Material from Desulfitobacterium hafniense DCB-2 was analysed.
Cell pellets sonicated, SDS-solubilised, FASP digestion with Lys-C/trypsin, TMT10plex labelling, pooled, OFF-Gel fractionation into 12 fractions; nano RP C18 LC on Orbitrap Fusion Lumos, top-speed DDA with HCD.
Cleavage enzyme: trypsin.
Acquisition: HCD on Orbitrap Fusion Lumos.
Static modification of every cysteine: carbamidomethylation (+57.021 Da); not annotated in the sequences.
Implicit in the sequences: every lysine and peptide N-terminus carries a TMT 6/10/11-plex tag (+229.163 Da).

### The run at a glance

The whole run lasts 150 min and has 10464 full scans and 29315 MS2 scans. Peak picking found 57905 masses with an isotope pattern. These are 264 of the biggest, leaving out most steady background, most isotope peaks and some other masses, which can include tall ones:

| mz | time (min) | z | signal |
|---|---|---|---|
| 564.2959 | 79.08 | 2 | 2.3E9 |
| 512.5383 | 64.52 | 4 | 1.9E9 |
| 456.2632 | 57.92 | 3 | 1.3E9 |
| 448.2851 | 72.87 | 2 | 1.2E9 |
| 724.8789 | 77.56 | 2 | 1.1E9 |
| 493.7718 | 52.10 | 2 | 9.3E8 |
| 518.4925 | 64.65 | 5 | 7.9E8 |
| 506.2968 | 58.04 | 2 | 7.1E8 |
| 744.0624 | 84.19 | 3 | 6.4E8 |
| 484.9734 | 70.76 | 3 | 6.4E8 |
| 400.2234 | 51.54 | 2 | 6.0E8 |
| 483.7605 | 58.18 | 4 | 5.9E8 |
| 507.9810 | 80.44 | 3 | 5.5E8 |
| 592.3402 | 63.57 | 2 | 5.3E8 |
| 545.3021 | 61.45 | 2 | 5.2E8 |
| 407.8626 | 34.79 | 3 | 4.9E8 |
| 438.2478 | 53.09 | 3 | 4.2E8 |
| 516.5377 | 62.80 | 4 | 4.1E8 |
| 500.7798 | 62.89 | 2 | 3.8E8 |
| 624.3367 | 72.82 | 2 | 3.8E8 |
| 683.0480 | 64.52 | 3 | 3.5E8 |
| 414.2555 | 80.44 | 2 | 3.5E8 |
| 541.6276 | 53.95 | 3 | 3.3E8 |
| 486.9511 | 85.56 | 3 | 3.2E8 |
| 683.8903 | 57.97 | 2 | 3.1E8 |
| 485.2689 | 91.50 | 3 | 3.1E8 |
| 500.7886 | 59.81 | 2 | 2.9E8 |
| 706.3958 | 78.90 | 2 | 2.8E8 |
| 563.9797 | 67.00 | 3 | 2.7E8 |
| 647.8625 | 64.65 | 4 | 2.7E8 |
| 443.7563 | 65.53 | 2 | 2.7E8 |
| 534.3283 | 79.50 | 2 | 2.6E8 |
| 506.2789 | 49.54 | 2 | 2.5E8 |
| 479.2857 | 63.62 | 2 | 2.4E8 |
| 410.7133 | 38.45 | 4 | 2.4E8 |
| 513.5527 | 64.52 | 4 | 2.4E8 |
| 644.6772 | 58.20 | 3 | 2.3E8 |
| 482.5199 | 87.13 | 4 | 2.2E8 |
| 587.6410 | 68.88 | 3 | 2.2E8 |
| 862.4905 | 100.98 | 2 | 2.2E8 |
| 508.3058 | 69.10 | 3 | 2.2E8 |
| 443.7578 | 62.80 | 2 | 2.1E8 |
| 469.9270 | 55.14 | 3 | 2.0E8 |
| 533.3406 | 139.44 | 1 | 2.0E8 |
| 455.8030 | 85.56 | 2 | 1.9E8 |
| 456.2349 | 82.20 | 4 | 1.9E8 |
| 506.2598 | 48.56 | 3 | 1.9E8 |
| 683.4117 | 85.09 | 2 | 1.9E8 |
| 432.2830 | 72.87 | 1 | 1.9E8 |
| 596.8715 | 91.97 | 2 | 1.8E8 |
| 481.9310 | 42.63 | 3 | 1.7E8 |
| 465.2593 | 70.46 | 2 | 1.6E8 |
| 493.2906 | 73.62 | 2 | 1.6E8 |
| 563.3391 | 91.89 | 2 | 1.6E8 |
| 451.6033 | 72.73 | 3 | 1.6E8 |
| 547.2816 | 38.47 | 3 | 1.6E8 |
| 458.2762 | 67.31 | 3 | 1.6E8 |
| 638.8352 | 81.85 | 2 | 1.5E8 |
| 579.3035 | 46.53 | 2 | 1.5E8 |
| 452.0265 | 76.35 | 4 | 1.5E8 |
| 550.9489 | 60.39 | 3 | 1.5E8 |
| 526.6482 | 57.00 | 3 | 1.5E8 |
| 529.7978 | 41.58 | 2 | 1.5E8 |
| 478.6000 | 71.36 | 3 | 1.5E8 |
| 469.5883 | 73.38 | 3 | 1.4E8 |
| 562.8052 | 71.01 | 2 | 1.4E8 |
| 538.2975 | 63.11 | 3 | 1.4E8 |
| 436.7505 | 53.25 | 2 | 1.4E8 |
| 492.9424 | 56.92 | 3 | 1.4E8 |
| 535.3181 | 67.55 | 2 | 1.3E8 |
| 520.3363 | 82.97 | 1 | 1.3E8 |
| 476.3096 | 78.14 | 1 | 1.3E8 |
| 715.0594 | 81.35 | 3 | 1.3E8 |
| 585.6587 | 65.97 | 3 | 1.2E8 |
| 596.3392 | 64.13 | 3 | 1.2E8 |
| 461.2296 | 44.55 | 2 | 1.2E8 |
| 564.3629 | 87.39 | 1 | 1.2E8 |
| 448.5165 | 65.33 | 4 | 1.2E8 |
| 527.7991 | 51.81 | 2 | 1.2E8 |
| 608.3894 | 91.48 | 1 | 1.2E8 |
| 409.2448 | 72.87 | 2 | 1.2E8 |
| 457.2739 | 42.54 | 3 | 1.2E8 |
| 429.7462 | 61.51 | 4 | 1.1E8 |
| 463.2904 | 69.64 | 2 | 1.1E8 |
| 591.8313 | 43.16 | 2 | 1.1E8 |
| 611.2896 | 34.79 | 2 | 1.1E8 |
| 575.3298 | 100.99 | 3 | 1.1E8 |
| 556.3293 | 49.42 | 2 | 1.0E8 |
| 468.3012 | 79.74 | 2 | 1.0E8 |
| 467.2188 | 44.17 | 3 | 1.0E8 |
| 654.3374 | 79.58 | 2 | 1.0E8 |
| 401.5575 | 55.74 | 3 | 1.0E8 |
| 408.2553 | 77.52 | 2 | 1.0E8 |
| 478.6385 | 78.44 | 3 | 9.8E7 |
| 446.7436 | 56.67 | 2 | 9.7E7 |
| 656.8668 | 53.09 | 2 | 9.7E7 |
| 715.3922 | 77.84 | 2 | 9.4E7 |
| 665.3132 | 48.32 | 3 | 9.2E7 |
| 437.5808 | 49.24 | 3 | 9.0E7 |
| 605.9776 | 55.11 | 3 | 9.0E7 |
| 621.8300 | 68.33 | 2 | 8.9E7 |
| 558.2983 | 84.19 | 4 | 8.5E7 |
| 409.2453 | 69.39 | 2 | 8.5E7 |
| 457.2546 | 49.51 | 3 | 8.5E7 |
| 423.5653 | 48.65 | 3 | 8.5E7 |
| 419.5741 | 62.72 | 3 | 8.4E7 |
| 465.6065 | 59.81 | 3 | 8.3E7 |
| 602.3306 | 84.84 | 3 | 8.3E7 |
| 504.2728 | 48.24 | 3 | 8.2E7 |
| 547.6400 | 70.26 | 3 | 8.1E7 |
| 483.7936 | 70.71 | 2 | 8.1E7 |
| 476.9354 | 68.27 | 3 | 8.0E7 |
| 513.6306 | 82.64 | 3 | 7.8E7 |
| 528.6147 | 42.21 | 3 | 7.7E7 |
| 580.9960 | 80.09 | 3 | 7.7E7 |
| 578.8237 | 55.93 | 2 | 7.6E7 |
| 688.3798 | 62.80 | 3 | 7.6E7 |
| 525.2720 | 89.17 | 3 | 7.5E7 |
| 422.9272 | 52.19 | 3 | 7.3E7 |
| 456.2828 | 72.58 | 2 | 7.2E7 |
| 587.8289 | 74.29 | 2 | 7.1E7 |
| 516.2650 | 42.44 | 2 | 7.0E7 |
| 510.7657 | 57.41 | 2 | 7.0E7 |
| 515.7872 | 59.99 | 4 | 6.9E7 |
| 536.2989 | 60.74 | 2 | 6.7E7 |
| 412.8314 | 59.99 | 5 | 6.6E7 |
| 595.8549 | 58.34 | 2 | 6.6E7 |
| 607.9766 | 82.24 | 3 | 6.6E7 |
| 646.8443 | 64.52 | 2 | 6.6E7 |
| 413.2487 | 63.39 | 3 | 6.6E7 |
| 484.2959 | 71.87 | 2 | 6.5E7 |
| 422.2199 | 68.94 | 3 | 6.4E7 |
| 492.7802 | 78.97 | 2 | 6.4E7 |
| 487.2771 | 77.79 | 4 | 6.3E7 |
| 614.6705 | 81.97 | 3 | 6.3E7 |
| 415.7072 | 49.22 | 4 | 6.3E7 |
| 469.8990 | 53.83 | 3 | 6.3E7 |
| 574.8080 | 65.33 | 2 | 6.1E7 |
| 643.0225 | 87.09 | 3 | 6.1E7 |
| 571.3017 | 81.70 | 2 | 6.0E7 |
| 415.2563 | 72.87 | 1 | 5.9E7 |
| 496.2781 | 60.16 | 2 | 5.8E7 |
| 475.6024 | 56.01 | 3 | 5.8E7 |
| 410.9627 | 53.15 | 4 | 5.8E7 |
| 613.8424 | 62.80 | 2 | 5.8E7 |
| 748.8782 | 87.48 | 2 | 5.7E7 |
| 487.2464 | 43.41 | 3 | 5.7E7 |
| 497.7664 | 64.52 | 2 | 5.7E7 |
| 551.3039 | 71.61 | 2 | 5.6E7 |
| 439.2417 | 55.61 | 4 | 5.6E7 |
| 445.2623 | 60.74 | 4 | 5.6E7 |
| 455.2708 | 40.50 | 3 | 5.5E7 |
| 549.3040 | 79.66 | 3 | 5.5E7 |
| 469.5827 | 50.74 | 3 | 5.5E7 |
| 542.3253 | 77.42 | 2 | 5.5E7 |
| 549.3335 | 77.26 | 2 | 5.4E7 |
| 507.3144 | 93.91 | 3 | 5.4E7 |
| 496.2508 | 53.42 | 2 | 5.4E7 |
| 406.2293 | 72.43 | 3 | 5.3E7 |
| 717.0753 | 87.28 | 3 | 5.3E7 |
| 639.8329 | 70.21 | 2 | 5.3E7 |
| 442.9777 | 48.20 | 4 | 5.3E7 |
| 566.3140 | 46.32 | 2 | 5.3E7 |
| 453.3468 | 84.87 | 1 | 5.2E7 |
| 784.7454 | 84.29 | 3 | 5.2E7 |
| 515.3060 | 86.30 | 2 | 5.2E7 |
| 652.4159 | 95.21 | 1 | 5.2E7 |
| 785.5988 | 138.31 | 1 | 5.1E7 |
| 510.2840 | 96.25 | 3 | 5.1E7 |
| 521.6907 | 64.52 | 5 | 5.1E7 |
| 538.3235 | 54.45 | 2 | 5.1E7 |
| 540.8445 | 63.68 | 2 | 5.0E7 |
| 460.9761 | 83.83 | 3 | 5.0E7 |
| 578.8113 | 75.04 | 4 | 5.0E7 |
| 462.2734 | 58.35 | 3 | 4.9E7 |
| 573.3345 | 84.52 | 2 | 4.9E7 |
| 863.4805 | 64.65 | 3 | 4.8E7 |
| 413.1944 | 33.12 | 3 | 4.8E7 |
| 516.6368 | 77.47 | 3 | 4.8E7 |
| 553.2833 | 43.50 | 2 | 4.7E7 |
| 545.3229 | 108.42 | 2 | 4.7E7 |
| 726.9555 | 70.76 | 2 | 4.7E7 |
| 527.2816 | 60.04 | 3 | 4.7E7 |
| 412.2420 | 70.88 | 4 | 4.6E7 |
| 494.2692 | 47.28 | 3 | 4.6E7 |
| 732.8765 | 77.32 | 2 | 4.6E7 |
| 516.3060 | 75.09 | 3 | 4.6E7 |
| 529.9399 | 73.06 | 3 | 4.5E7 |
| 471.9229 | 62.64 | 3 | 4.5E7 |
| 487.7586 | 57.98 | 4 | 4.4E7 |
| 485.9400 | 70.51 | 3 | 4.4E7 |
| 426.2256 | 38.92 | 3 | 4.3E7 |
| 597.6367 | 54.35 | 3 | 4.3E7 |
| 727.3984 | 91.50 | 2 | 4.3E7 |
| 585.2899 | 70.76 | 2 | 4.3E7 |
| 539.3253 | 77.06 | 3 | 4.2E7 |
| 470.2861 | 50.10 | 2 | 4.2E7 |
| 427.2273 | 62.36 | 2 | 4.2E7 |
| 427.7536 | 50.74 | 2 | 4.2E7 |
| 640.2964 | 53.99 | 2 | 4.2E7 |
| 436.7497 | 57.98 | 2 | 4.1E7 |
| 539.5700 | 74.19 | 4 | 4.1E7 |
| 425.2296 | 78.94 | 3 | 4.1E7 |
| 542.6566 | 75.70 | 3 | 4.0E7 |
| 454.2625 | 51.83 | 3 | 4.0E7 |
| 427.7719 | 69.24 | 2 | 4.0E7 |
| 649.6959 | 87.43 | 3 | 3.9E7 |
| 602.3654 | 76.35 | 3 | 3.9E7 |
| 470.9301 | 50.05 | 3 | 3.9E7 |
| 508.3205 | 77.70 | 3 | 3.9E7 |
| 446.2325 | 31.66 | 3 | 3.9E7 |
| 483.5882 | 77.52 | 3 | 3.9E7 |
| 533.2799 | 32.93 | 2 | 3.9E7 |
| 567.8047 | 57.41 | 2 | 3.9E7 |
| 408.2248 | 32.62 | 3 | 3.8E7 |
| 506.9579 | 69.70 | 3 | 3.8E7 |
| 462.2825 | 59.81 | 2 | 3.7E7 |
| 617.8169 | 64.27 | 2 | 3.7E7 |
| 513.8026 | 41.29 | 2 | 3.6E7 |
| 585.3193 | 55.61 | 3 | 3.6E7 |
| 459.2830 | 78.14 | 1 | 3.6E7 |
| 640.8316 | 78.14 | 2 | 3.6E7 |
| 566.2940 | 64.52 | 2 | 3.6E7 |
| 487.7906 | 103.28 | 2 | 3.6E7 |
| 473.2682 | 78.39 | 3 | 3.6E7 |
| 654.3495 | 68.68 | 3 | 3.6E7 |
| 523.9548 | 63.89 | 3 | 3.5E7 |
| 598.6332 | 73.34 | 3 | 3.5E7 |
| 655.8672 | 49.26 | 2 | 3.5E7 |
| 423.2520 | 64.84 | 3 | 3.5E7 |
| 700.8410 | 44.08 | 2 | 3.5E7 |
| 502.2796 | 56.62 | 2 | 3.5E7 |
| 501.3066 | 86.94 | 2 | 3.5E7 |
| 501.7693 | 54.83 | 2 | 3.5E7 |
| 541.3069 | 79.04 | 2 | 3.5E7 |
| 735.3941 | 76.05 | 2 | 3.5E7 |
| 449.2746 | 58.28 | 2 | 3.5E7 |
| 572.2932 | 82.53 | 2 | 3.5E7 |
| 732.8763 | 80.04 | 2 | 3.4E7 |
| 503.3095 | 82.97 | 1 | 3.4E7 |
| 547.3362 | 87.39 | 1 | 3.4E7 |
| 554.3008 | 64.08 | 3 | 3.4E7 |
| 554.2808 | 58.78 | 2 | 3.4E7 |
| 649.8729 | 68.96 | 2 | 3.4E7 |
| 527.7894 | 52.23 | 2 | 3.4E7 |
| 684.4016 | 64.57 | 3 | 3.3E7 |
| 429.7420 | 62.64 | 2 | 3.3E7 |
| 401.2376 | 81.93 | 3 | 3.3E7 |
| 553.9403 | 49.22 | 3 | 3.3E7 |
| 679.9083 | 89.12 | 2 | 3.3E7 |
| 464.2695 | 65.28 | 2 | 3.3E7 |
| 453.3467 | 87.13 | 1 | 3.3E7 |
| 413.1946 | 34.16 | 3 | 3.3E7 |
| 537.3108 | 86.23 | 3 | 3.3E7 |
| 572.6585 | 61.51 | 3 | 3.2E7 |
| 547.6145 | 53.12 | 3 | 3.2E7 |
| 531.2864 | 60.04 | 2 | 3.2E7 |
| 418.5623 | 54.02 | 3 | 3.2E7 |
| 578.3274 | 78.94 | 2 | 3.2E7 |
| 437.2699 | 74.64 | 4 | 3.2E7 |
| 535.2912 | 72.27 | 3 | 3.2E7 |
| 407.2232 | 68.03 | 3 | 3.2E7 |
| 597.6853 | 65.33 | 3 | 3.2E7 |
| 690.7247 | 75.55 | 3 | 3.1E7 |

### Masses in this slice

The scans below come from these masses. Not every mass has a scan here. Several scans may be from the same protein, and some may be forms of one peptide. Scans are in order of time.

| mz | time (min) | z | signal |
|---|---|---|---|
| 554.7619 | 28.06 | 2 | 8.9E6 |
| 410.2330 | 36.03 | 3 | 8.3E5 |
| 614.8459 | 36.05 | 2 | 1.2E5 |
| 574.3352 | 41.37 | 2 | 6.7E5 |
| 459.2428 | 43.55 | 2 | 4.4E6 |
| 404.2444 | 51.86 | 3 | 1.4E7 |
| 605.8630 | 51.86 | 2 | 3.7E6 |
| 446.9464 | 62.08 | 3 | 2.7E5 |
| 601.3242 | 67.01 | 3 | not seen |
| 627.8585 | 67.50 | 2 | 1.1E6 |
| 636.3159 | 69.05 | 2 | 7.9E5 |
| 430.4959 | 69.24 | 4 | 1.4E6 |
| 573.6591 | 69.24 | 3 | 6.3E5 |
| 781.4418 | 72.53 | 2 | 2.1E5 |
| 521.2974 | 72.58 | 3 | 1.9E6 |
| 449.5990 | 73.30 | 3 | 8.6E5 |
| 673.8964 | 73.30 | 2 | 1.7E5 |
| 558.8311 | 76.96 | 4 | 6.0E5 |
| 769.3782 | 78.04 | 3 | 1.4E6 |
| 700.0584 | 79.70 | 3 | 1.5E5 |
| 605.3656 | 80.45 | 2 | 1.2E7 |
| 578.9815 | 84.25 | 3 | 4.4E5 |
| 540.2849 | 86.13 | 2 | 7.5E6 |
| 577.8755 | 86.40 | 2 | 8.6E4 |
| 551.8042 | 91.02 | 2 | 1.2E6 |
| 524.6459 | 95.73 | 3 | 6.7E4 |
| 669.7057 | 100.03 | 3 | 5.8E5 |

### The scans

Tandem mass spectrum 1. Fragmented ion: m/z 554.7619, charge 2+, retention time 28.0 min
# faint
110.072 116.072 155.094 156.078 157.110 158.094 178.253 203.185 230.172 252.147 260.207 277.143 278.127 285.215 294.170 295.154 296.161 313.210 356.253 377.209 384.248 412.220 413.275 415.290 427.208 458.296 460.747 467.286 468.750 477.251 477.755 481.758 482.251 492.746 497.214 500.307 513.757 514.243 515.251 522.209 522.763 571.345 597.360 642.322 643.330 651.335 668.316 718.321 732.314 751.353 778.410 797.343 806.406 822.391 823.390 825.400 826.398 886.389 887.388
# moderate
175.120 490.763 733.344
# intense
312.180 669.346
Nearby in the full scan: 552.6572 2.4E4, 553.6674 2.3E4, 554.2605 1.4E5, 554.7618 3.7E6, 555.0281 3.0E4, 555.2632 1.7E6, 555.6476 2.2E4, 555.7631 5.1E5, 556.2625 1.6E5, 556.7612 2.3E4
Candidates:
  M(+15.99)AM(+15.99)SDHR [0.99]
From: Ribonuclease J (rnj, B8FQY7)
Annotation:
y2: 312.18
y1: 175.12
b5-CH4SO: 733.34
p-CH4SO^2: 522.76
y2-H2O: 294.17
immonium H: 110.07
intact tag: 230.17
y2-NH3: 295.15
y6-CH4SO: 668.32
b2-CH4SO: 384.25
y1-NH3: 158.09
y4: 514.24
y3: 427.21
y6: 732.31
y1-H2O: 157.11
b5: 797.34
b1: 377.21
y4-NH3: 497.21

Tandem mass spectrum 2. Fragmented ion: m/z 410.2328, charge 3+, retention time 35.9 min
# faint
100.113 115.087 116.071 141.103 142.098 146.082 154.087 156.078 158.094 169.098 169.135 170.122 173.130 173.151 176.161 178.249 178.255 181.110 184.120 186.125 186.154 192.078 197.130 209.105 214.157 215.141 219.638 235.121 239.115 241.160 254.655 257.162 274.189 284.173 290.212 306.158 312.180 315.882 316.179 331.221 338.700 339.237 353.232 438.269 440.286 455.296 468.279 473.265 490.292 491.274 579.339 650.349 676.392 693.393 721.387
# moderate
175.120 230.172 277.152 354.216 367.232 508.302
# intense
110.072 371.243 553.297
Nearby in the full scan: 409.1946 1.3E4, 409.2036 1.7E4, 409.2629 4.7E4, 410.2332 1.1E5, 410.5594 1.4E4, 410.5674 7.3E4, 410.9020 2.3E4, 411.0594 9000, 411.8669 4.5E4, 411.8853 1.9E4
Candidates:
  HADPAHPVR [0.99]
From: histidine kinase (Dhaf_0040, B8FY04)
Annotation:
immonium H: 110.07
b3: 553.30
y3: 371.24
y1: 175.12
b1: 367.23
intact tag: 230.17
b3^2: 277.15
y4: 508.30
y3-NH3: 354.22
int PV-CO: 169.14
y5: 579.34
b2: 438.27
int PV: 197.13
a5: 693.39
y6: 676.39
a1: 339.24
b5: 721.39
y4^2: 254.66
int AH: 209.11
y1-NH3: 158.09
b1^2: 184.12
int PAH: 306.16
y2: 274.19
y2-NH3: 257.16
int PA-CO: 141.10
int HP: 235.12
b4: 650.35
y3-H2O: 353.23
b2^2: 219.64
int AH-CO: 181.11
y4-NH3: 491.27
y3^2: 186.13
int PA: 169.10
y4-H2O: 490.29
y6^2: 338.70

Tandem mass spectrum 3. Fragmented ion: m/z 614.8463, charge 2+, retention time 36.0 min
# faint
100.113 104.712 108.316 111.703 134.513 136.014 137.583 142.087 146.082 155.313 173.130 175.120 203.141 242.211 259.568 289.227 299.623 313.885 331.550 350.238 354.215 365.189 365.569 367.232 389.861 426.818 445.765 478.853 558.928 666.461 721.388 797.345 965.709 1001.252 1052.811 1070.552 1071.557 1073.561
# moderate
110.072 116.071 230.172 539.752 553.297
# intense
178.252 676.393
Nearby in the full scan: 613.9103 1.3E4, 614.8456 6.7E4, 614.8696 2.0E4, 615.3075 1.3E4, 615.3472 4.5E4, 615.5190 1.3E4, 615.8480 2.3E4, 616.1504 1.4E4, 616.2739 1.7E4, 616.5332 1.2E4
The same neutral mass as scan 2, in a different charge state and at about the same time. The peaks in common include scan 2's b1, b3, b5, y1 and y6.
Candidates:
  HADPAHPVR [0.90]
From: histidine kinase (Dhaf_0040, B8FY04)
Annotation:
y6: 676.39
b3: 553.30
intact tag: 230.17
immonium H: 110.07
b5: 721.39
y1: 175.12
b1: 367.23
y3-NH3: 354.22

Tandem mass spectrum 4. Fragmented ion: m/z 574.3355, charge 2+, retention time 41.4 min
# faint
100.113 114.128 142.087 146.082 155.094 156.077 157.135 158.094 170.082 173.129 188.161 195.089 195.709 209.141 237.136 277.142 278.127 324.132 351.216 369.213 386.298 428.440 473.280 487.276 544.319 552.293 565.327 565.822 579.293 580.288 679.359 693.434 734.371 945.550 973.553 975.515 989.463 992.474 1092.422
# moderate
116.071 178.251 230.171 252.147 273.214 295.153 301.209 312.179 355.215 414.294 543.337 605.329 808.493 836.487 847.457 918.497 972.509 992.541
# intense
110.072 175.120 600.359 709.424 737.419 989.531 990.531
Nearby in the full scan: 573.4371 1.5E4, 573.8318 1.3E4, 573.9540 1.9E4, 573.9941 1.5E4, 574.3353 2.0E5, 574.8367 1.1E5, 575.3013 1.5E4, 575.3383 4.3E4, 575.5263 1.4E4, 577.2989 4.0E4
Candidates:
  ALEGHVHR [0.99]
From: Pyridinium-3,5-bisthiocarboxylic acid mononucleotide nickel insertion protein (larC, B8G2K7)
Annotation:
b5: 737.42
immonium H: 110.07
y1: 175.12
b4: 600.36
a5: 709.42
intact tag: 230.17
b6: 836.49
y5: 605.33
y2-NH3: 295.15
b3: 543.34
b2: 414.29
b1: 301.21
y7: 847.46
a1: 273.21
a6: 808.49
y2: 312.18
y6: 734.37
b5^2: 369.21
int HV-CO: 209.14
y1-NH3: 158.09
p-NH3^2: 565.82
int GH: 195.09
b7^2: 487.28
b7: 973.55
int HV: 237.14
a2: 386.30
p-H2O^2: 565.33
int EGH: 324.13
a7: 945.55

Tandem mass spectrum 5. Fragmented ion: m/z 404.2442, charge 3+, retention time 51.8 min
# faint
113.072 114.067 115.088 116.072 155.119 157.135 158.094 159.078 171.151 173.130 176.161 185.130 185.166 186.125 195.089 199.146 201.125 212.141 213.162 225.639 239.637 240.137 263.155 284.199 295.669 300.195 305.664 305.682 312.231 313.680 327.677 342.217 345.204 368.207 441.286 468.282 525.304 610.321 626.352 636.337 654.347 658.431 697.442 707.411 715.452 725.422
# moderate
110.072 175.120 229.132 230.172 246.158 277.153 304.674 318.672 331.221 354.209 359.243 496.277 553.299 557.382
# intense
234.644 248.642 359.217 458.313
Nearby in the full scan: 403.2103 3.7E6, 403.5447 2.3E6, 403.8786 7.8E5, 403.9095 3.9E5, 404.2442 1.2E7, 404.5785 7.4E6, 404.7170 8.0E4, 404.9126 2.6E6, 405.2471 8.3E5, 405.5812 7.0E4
Candidates:
  EHGTVVIAR [0.99]
From: Bifunctional ligase/repressor BirA (birA, B8FZE4)
Annotation:
b1: 359.22
b2^2: 248.64
y4: 458.31
y1: 175.12
immonium H: 110.07
y3: 359.24
b4-H2O^2: 318.67
a1: 331.22
y2-NH3: 229.13
b3^2: 277.15
y5: 557.38
b2: 496.28
b3: 553.30
y2: 246.16
intact tag: 230.17
y1-NH3: 158.09
int VI-CO: 185.17
a2: 468.28
b4^2: 327.68
b4: 654.35
y3-NH3: 342.22
b4-H2O: 636.34
a4: 626.35
int TV-CO: 173.13
int VV-CO: 171.15
int VV: 199.15
int VI: 213.16
y6: 658.43
y7: 715.45
int IA: 185.13
int TV: 201.13
int IA-CO: 157.14
int TVV: 300.20
int HG: 195.09
y4-NH3: 441.29
int GT: 159.08
b2-H2O^2: 239.64
b5-H2O^2: 368.21
y7-H2O: 697.44
int VVI: 312.23
a3: 525.30
int VIA: 284.20

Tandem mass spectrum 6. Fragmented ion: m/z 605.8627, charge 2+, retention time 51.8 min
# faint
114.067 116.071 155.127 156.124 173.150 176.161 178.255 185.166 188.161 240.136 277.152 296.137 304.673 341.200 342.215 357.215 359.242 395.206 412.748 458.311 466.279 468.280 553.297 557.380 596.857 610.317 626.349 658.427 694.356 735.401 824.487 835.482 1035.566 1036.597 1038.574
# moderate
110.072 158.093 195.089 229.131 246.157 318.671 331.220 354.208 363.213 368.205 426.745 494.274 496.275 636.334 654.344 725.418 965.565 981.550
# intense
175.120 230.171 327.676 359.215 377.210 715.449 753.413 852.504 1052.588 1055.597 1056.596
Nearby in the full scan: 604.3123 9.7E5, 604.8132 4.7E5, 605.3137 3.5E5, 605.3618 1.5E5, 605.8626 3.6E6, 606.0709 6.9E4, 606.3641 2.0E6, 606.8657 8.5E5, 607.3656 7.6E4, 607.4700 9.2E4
Same neutral mass as scan 5, at another charge and at about the same time. Shared peaks include that scan's b4^2, y1, y2, y3, y4, y5, y6 and y7.
Candidates:
  EHGTVVIAR [0.99]
From: Bifunctional ligase/repressor BirA (birA, B8FZE4)
Annotation:
y1: 175.12
intact tag: 230.17
y8: 852.50
b5: 753.41
y7: 715.45
b1: 359.22
b5^2: 377.21
b4^2: 327.68
b4: 654.34
a1: 331.22
b4-H2O^2: 318.67
immonium H: 110.07
b5-H2O^2: 368.21
y2-NH3: 229.13
a5: 725.42
b2: 496.28
b7: 965.57
y1-NH3: 158.09
b4-H2O: 636.33
int HG: 195.09
b6^2: 426.75
y2: 246.16
b3: 553.30
a2: 468.28
b5-H2O: 735.40
y6: 658.43
y3-NH3: 342.22
int GTVV: 357.22
int HGT: 296.14
y3: 359.24
a4: 626.35
p-H2O^2: 596.86
y5: 557.38
int HGTV: 395.21
y4: 458.31
y8-NH3: 835.48
b8: 1036.60

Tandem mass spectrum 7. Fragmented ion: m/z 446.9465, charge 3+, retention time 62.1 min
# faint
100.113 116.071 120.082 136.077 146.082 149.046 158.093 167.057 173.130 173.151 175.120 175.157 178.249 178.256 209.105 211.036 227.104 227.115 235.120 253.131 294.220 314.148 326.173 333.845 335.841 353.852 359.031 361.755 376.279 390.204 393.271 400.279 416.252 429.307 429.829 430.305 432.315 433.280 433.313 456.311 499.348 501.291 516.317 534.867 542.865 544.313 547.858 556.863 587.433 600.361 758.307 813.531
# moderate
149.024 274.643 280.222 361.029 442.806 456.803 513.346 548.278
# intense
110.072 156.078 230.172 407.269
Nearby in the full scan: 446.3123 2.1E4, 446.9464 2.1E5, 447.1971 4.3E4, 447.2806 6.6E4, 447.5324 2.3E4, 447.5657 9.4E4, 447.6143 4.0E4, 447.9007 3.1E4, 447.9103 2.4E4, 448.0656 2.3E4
Candidates:
  KPEVISAH [0.98]
From: histidine kinase (Dhaf_0040, B8FY04)
Annotation:
y1: 156.08
immonium H: 110.07
b3^2: 407.27
intact tag: 230.17
b4^2: 456.80
b5^2: 513.35
b6-H2O^2: 547.86
b6^2: 556.86
y2: 227.12
b1^2: 294.22
b1: 587.43
int PE: 227.10
int PEV: 326.17
y2-H2O: 209.11
y3: 314.15
b3: 813.53

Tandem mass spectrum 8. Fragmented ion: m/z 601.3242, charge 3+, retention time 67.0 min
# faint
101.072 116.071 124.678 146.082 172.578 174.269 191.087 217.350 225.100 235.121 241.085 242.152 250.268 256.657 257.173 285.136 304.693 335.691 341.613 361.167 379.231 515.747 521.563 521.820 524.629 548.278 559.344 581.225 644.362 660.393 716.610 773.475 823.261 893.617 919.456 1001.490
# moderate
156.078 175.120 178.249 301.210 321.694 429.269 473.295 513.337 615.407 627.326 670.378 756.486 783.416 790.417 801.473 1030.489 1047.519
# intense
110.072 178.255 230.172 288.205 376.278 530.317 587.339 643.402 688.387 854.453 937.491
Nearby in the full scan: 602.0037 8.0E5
Candidates:
  AATNTLM(+15.99)AGVSHDLR [0.99]
From: histidine kinase (Dhaf_0040, B8FY04)
Annotation:
y2: 288.21
b5: 688.39
intact tag: 230.17
b4: 587.34
y8: 854.45
y9-CH4SO: 937.49
immonium H: 110.07
y7: 783.42
b5-H2O: 670.38
y5: 627.33
b3: 473.30
y1: 175.12
b6: 801.47
b1: 301.21
a5: 660.39
a6: 773.48
y9: 1001.49
a4: 559.34

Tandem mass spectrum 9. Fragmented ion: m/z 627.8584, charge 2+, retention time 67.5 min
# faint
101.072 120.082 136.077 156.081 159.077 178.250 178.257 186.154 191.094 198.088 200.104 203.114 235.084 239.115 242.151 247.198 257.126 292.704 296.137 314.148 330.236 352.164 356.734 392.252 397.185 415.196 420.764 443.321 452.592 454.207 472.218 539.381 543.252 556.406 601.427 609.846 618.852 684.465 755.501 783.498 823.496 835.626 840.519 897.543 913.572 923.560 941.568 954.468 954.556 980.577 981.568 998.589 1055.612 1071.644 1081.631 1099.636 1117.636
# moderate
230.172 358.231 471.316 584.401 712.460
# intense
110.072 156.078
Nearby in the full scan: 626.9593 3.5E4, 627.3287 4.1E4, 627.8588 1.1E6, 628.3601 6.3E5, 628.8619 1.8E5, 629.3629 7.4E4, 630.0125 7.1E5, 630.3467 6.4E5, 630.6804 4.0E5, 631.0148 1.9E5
Candidates:
  QLLQAGTGTH [0.99]
From: DUF5317 domain-containing protein (Dhaf_0458, B8G202)
Annotation:
y1: 156.08
immonium H: 110.07
b2: 471.32
b1: 358.23
b4: 712.46
b3: 584.40
intact tag: 230.17
b5: 783.50
b6: 840.52
y2: 257.13
y2-H2O: 239.12
a1: 330.24
a2: 443.32
b8: 998.59
y3: 314.15
b7: 941.57
a9: 1071.64
a4: 684.47
b9: 1099.64
a3: 556.41
y4: 415.20
a7: 913.57
b8-H2O: 980.58
y5: 472.22
y3-H2O: 296.14
immonium Q: 101.07
p-H2O^2: 618.85
a5: 755.50
int GT: 159.08
b6-NH3: 823.50
y6: 543.25
b9-H2O: 1081.63
int LQ: 242.15
int QA: 200.10
y4-H2O: 397.19
y5-H2O: 454.21
b7-H2O: 923.56
b8-NH3: 981.57

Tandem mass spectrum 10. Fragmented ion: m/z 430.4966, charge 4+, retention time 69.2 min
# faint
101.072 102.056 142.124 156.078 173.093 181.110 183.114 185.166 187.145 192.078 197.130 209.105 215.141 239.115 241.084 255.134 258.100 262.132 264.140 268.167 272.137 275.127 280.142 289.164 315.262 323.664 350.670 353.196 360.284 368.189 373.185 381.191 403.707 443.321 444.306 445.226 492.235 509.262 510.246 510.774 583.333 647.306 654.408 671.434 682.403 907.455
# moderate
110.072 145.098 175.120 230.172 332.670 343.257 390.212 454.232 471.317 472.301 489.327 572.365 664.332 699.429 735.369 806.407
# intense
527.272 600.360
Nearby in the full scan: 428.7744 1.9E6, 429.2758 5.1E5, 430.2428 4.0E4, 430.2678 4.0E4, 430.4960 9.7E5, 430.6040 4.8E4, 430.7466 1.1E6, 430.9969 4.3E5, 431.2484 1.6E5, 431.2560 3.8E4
Candidates:
  LQ(+0.98)QVITAAHHTNR [0.50]
  LQQ(+0.98)VITAAHHTNR [0.40]
From: Ribonuclease J (rnj, B8FQY7)
Annotation for the leading candidate:
b3: 600.36
y4: 527.27
immonium H: 110.07
b1: 343.26
b2: 472.30
y3: 390.21
a3: 572.37
y5^2: 332.67
intact tag: 230.17
y5: 664.33
y8^2: 454.23
b4: 699.43
y6: 735.37
int TA-CO: 145.10
y7: 806.41
y1: 175.12
a1: 315.26
int TA: 173.09
int AH: 209.11
y8: 907.46
int IT-H2O: 197.13
y6^2: 368.19
y7^2: 403.71
y4-NH3: 510.25
a4: 671.43
y4^2: 264.14
int HH: 275.13
y4-H2O: 509.26
a2: 444.31
int HT: 239.12
int AH-CO: 181.11
int IT-CO: 187.15
y2: 289.16
int AAH: 280.14
immonium Q: 101.07
b3-NH3: 583.33
int TAAH: 381.19
y5-H2O^2: 323.66
y8-H2O^2: 445.23
int IT: 215.14
y3-NH3: 373.19
y4-H2O^2: 255.13
b4-NH3: 682.40
y2-NH3: 272.14
y9^2: 510.77
y5-NH3: 647.31

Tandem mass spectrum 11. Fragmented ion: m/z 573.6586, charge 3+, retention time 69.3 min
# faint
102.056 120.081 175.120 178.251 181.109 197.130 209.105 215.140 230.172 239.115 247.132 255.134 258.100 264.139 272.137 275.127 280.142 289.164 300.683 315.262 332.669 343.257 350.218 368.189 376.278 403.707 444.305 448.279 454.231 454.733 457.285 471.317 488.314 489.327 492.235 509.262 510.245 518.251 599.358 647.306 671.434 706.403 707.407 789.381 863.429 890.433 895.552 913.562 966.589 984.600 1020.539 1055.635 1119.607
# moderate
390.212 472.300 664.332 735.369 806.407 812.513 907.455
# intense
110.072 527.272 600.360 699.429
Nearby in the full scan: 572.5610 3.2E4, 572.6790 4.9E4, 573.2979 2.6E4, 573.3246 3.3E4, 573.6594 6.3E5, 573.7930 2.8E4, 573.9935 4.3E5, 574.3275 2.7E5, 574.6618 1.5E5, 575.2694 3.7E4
Candidates:
  LQ(+0.98)QVITAAHHTNR [0.55]
  LQQ(+0.98)VITAAHHTNR [0.40]
From: Ribonuclease J (rnj, B8FQY7)
Annotation for the leading candidate:
b3: 600.36
b4: 699.43
immonium H: 110.07
y4: 527.27
y8: 907.46
y5: 664.33
y6: 735.37
y7: 806.41
y3: 390.21
b2: 472.30
b5: 812.51
b1: 343.26
a4: 671.43
y1: 175.12
y9: 1020.54
b6: 913.56
intact tag: 230.17
y5^2: 332.67
b8: 1055.64
y4-NH3: 510.25
b7: 984.60
b6-H2O: 895.55
int HH: 275.13
int HT: 239.12
b7-H2O: 966.59
y4^2: 264.14
int AH: 209.11
y8-NH3: 890.43
int IT-H2O: 197.13
y4-H2O: 509.26
a1: 315.26
y7^2: 403.71
y8^2 M+1: 454.73
y4-H2O^2: 255.13
int AH-CO: 181.11
y2: 289.16
int AAH: 280.14
y7-NH3: 789.38
int IT: 215.14
y8^2: 454.23
y5-NH3: 647.31
y10: 1119.61
int HH-CO: 247.13
y6^2: 368.19
a2: 444.31
y2-NH3: 272.14

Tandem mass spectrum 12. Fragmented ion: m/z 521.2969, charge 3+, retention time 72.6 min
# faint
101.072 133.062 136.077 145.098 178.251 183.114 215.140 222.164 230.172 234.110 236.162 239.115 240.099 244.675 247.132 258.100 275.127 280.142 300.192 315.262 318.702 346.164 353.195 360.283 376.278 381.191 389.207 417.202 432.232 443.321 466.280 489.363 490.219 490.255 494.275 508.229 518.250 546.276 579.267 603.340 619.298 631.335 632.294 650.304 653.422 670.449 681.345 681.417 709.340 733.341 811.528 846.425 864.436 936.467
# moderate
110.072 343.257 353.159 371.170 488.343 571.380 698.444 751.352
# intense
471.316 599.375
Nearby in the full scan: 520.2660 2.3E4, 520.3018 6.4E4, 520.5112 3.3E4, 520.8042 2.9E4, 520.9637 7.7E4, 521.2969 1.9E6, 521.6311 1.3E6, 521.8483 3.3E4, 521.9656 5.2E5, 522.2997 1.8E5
Candidates:
  LQQVITAAHHTN [0.99]
From: Ribonuclease J (rnj, B8FQY7)
Annotation:
b3: 599.38
b2: 471.32
b4: 698.44
immonium H: 110.07
b1: 343.26
y3: 371.17
y3-H2O: 353.16
a3: 571.38
y7: 751.35
int HH: 275.13
int HT: 239.12
a4: 670.45
int TAAH: 381.19
intact tag: 230.17
immonium Q: 101.07
y4: 508.23
y6: 650.30
y7-H2O: 733.34
y8: 864.44
a1: 315.26
int AAH: 280.14
y4-H2O: 490.22
y2: 234.11
b5: 811.53
y5: 579.27
int AHH: 346.16
a2: 443.32
b4-NH3: 681.42
y1: 133.06
int AAHH: 417.20
int HH-CO: 247.13
int IT: 215.14
y8-H2O: 846.43
y6-H2O: 632.29

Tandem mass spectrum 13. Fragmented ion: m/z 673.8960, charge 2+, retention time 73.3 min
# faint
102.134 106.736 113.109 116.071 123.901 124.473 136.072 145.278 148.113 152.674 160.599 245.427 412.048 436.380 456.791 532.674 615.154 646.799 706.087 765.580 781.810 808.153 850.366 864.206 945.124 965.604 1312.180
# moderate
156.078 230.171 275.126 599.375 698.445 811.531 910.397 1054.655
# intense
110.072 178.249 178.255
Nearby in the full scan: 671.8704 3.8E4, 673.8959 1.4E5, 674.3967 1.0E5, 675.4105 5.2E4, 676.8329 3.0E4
Compared with scan 12, this peptide measures about 215.09 Da lighter. Shared peaks include that scan's b3, b4 and b5. Shifted by that mass: that scan's y3 to 156.08 (y1 here).
Candidates:
  LQQVITAAHH [0.99]
From: Ribonuclease J (rnj, B8FQY7)
Annotation:
immonium H: 110.07
y1: 156.08
b4: 698.45
b3: 599.38
b8: 1054.66
y2-H2O: 275.13
b5: 811.53
intact tag: 230.17
b7-H2O: 965.60

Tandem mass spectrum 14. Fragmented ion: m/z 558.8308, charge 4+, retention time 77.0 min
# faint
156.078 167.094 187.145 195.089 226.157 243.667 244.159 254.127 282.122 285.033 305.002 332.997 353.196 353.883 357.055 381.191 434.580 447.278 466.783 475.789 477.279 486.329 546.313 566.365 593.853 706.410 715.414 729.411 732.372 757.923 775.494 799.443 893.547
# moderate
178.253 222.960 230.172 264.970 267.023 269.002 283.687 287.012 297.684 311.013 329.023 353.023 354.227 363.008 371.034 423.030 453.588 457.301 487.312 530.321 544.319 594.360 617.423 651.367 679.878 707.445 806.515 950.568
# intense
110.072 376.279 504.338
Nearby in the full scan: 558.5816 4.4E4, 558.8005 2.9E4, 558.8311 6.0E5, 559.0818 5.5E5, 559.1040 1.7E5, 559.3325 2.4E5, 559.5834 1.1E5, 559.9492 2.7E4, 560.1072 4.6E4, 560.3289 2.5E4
Candidates:
  LGGHLVSGHVDGVGTIQK [0.99]
From: Riboflavin synthase (Dhaf_2809, B8FXB4)
Annotation:
y2: 504.34
y1: 376.28
immonium H: 110.07
b9^2: 544.32
b4: 594.36
y2-NH3: 487.31
intact tag: 230.17
b4^2: 297.68
b12^2: 679.88
b3: 457.30
b6: 806.52
b8: 950.57
b5: 707.45
b12^3: 453.59
y3: 617.42
b11^2: 651.37
b5^2: 354.23
y5: 775.49
b10^2: 593.85
b15-H2O^2: 799.44
b11^3: 434.58
a4: 566.37
int SGH: 282.12
b14^2: 757.92
b13^2: 729.41
b8^2: 475.79
b8-H2O^2: 466.78
y2-NH3^2: 244.16
y2-H2O: 486.33
b7: 893.55
int GH-CO: 167.09
int VSGH: 381.19
int GH: 195.09
b7^2: 447.28

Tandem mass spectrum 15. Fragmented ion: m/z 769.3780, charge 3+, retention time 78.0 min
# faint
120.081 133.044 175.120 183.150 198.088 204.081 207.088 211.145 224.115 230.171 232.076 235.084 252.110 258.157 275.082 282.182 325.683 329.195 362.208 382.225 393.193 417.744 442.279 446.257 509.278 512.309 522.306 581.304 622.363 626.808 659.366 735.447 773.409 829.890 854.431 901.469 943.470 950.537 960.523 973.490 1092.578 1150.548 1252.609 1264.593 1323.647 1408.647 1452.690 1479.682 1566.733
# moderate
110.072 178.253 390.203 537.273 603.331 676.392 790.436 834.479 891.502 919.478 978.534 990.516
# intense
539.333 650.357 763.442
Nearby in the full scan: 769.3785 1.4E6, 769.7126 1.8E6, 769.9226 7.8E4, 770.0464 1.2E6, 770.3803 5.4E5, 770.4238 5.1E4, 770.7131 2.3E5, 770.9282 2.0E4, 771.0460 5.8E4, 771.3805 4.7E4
Candidates:
  CFLIAGSNCAENHPIAM(+15.99)R [0.99]
From: Formate dehydrogenase, alpha subunit (Dhaf_4271, B8FUK6)
Annotation:
y5-CH4SO: 539.33
b3: 650.36
b4: 763.44
b2: 537.27
b5: 834.48
immonium H: 110.07
y5: 603.33
b6: 891.50
y7-CH4SO: 790.44
b1: 390.20
y6-CH4SO: 676.39
y8-CH4SO: 919.48
y9-CH4SO: 990.52
b7: 978.53
y3-CH4SO: 329.20
b8: 1092.58
a3: 622.36
y10-CH4SO: 1150.55
y4-CH4SO: 442.28
y1: 175.12
intact tag: 230.17
a2: 509.28
a4: 735.45
b7-H2O: 960.52
int PIA: 282.18
y14-CH4SO: 1479.68
b11: 1452.69
immonium C(cam): 133.04
int PI-CO: 183.15
b12: 1566.73
a1: 362.21
y13-CH4SO: 1408.65
int NH: 252.11
y3: 393.19
int NH-CO: 224.12
b10: 1323.65
a7: 950.54
y2-CH4SO: 258.16
y11-CH4SO: 1264.59
int PI: 211.15
b9: 1252.61
int NC: 275.08
immonium F: 120.08
int CA: 232.08
y7: 854.43
int CA-CO: 204.08

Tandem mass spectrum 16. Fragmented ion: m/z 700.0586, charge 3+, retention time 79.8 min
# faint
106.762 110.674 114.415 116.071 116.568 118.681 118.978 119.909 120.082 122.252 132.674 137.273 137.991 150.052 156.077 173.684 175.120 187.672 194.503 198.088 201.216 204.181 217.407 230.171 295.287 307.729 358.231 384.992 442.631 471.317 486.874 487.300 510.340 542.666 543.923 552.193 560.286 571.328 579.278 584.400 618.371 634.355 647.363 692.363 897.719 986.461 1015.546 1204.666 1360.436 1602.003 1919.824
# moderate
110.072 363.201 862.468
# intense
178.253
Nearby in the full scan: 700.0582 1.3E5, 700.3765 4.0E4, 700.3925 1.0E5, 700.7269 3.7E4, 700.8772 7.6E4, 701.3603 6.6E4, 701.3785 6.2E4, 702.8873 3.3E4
Compared with scan 9, the neutral mass is about 843.45 Da heavier. The peaks in common include that scan's b1, b2 and b3.
Candidates:
  QLLQAGTGTHGILTDSTR [0.99]
From: DUF5317 domain-containing protein (Dhaf_0458, B8G202)
Annotation:
immonium H: 110.07
y8: 862.47
y3: 363.20
b11^2: 647.36
intact tag: 230.17
y6: 692.36
y5: 579.28
b2: 471.32
b1: 358.23
b3: 584.40
y1: 175.12

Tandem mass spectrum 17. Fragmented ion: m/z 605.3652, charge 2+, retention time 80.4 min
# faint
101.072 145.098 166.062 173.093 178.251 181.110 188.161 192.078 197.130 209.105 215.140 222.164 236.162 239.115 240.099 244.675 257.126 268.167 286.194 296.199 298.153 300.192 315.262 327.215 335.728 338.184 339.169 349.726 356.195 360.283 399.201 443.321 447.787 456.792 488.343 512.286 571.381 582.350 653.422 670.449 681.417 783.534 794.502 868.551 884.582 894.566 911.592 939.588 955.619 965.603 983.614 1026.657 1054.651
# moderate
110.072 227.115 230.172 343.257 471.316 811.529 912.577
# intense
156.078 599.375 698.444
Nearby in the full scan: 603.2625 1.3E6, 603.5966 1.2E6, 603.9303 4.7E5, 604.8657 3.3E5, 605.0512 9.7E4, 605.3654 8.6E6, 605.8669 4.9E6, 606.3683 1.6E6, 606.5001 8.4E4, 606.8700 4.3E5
Compared with scan 13, this peptide measures about 137.06 Da lighter. Shared peaks include that scan's b3, b4, b5, b8 and y1.
Candidates:
  LQQVITAAH [0.99]
From: Ribonuclease J (rnj, B8FQY7)
Annotation:
y1: 156.08
b3: 599.38
b4: 698.44
immonium H: 110.07
b2: 471.32
b5: 811.53
b6: 912.58
y2: 227.12
intact tag: 230.17
b1: 343.26
a4: 670.45
b6-H2O: 894.57
a3: 571.38
b7: 983.61
b7-H2O: 965.60
y2-H2O: 209.11
b8: 1054.65
a1: 315.26
y3: 298.15
y4: 399.20
a6: 884.58
int IT-H2O: 197.13
a2: 443.32
a5: 783.53
a7: 955.62
b4-NH3: 681.42
int TA: 173.09
int QQ: 257.13
immonium Q: 101.07
int IT: 215.14
int QQV: 356.20
int TA-CO: 145.10
b3-NH3: 582.35
a8: 1026.66
b5-NH3: 794.50
y5: 512.29

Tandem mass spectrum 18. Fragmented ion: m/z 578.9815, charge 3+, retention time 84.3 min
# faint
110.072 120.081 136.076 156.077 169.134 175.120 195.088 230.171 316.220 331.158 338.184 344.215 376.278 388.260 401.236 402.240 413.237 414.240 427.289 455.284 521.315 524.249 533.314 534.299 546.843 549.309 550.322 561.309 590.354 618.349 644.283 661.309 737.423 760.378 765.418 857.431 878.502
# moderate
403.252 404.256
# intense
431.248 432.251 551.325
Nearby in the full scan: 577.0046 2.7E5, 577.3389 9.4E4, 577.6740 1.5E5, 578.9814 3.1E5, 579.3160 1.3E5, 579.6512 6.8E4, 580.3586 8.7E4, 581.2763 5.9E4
Candidates:
  PQYFIPVHGEYR [0.99]
From: Ribonuclease J (rnj, B8FQY7)
Annotation:
b3: 618.35
b4: 765.42
y7: 857.43
intact tag: 230.17
immonium F: 120.08
b2: 455.28
y5: 661.31
immonium H: 110.07
immonium Y: 136.08
y4: 524.25
a4: 737.42
y2: 338.18
a3: 590.35
b5: 878.50
y5^2: 331.16
y6: 760.38
y1: 175.12
a2: 427.29
y5-NH3: 644.28

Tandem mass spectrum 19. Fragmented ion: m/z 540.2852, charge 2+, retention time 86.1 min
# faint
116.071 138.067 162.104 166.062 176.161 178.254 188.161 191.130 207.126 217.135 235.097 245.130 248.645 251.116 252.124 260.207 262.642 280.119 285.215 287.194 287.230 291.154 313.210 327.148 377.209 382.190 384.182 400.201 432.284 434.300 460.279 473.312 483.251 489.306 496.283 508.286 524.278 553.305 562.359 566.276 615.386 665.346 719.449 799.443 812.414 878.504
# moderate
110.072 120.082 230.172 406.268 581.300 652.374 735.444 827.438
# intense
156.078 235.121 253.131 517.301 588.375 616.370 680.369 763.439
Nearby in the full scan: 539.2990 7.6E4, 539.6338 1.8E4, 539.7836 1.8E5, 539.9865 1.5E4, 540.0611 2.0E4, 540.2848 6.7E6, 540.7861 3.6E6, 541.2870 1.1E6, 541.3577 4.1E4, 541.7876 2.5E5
Candidates:
  M(+15.99)FGVFPH [0.99]
From: Homoserine O-acetyltransferase (metAA, B8FWT4)
Annotation:
b4-CH4SO: 616.37
y1: 156.08
y2-H2O: 235.12
y2: 253.13
b3-CH4SO: 517.30
b4: 680.37
b5-CH4SO: 763.44
immonium F: 120.08
b3: 581.30
immonium H: 110.07
a4: 652.37
b5: 827.44
intact tag: 230.17
b1: 377.21
b2-CH4SO: 460.28
a5: 799.44
b2: 524.28
p-CH4SO^2: 508.29
y3: 400.20
a2: 496.28
a3: 553.31
y1-H2O: 138.07
y3-H2O: 382.19

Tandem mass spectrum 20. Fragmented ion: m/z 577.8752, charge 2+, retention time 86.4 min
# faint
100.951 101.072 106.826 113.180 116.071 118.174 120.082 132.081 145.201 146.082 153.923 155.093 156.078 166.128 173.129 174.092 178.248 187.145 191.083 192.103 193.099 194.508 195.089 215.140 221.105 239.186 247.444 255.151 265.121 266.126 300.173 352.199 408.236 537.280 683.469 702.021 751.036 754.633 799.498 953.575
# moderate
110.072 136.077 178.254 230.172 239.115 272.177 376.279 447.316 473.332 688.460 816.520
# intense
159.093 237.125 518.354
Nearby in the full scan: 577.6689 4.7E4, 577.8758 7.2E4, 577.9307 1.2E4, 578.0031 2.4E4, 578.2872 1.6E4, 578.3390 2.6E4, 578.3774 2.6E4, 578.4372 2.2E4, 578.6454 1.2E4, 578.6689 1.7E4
Candidates: no peptide assigned

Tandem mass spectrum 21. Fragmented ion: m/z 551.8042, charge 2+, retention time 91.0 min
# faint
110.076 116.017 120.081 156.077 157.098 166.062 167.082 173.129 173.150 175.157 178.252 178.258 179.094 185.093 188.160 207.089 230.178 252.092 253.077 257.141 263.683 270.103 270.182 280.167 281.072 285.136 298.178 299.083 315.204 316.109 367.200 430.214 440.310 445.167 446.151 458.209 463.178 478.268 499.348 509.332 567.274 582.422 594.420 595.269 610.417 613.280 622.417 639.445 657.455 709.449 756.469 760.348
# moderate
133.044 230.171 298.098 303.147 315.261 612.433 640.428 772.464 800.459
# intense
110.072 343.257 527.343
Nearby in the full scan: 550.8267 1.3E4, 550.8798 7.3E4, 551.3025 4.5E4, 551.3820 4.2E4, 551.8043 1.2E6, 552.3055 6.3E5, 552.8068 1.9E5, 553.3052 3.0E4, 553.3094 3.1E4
Candidates:
  IPSICHF [0.90]
From: Formate dehydrogenase, alpha subunit (Dhaf_4271, B8FUK6)
Annotation:
immonium H: 110.07
b1: 343.26
b3: 527.34
intact tag: 230.17
b4: 640.43
y2: 303.15
b5: 800.46
a1: 315.26
immonium C(cam): 133.04
a4: 612.43
a5: 772.46
int CH: 298.10
y2-H2O: 285.14
b3-H2O: 509.33
y6: 760.35
y3: 463.18
int PS: 185.09
a3: 499.35
int CH-CO: 270.10
int PSIC: 458.21
b4-H2O: 622.42
int PSI-H2O: 280.17
int PSI: 298.18
immonium F: 120.08
b2: 440.31
int PSICH: 595.27
int PS-H2O: 167.08
y3-H2O: 445.17
int PS-CO: 157.10

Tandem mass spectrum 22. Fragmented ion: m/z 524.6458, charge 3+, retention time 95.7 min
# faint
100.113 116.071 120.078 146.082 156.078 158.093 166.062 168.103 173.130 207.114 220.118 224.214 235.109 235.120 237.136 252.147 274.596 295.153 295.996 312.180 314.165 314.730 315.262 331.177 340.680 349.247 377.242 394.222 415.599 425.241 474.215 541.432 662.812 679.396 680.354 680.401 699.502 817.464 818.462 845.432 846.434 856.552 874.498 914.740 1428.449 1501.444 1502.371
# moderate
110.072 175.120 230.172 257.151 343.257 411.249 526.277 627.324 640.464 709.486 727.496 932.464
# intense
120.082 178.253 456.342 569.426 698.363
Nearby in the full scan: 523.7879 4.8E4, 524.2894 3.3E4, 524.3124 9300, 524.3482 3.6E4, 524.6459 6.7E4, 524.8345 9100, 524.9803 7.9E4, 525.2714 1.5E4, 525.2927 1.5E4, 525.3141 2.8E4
Candidates:
  IIIASFATN(+0.98)VHR [0.99]
From: Ribonuclease J (rnj, B8FQY7)
Annotation:
immonium F: 120.08
b2: 456.34
b3: 569.43
y6: 698.36
b4: 640.46
b5: 727.50
y3: 411.25
b1: 343.26
y5: 627.32
y1: 175.12
b5-H2O: 709.49
immonium H: 110.07
intact tag: 230.17
y4: 526.28
y8: 932.46
y2-NH3: 295.15
y7 M+1: 846.43
y2: 312.18
y7: 845.43
int SF-CO: 207.11
a1: 315.26
a3: 541.43
int VH: 237.14
a5: 699.50
y1-NH3: 158.09
y5^2: 314.17
y6-H2O: 680.35
int SF: 235.11
y6-H2O^2: 340.68
b6-H2O: 856.55
y3-NH3: 394.22

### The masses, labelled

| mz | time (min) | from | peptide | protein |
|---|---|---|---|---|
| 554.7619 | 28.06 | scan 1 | M(+15.99)AM(+15.99)SDHR | rnj |
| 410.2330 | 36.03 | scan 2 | HADPAHPVR | histidine kinase (B8FY04) |
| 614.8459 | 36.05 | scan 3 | HADPAHPVR | histidine kinase (B8FY04) |
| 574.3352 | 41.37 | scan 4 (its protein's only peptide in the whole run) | ALEGHVHR | larC (rests on one peptide) |
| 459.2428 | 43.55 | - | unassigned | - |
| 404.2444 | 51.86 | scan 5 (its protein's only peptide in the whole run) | EHGTVVIAR | birA (rests on one peptide) |
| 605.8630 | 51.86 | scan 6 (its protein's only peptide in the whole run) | EHGTVVIAR | birA (rests on one peptide) |
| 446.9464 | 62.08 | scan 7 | KPEVISAH | histidine kinase (B8FY04) |
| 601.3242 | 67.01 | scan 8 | AATNTLM(+15.99)AGVSHDLR | histidine kinase (B8FY04) |
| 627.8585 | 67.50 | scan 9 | QLLQAGTGTH | DUF5317 domain-containing protein (B8G202) |
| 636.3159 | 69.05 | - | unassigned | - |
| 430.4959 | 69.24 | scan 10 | LQ(+0.98)QVITAAHHTNR (uncertain) | rnj |
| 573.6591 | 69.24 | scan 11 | LQ(+0.98)QVITAAHHTNR (site uncertain) | rnj |
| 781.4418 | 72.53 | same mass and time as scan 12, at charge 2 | LQQVITAAHHTN | rnj |
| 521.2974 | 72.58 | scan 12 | LQQVITAAHHTN | rnj |
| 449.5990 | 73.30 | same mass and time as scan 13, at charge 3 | LQQVITAAHH | rnj |
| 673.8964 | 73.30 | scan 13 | LQQVITAAHH | rnj |
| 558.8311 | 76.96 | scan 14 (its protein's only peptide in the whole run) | LGGHLVSGHVDGVGTIQK | Riboflavin synthase (B8FXB4) (rests on one peptide) |
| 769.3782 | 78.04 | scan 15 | CFLIAGSNCAENHPIAM(+15.99)R | Formate dehydrogenase, alpha subunit (B8FUK6) |
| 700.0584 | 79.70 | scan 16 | QLLQAGTGTHGILTDSTR | DUF5317 domain-containing protein (B8G202) |
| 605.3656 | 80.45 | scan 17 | LQQVITAAH | rnj |
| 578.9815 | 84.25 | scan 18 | PQYFIPVHGEYR | rnj |
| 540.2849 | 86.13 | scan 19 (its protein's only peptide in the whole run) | M(+15.99)FGVFPH | metAA (rests on one peptide) |
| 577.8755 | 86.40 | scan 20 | unassigned | - |
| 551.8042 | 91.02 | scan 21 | IPSICHF | Formate dehydrogenase, alpha subunit (B8FUK6) |
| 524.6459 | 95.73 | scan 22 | IIIASFATN(+0.98)VHR | rnj |
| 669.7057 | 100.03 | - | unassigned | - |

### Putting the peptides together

- Scans 1, 10, 11, 12, 13, 17, 18 and 22: 7 peptides of Ribonuclease J (rnj, B8FQY7). These scans cover residues 224-248, 309-315 and 381-392 of its 554 residues.
- Scans 2, 3, 7 and 8: 3 peptides of histidine kinase (Dhaf_0040, B8FY04). These scans cover residues 46-53, 232-246 and 364-372 of its 436 residues.
- Scans 9 and 16: 2 peptides of DUF5317 domain-containing protein (Dhaf_0458, B8G202). These scans cover residues 118-135 of its 182 residues.
- Scans 15 and 21: 2 peptides of Formate dehydrogenase, alpha subunit (Dhaf_4271, B8FUK6). These scans cover residues 45-51 and 220-237 of its 1016 residues.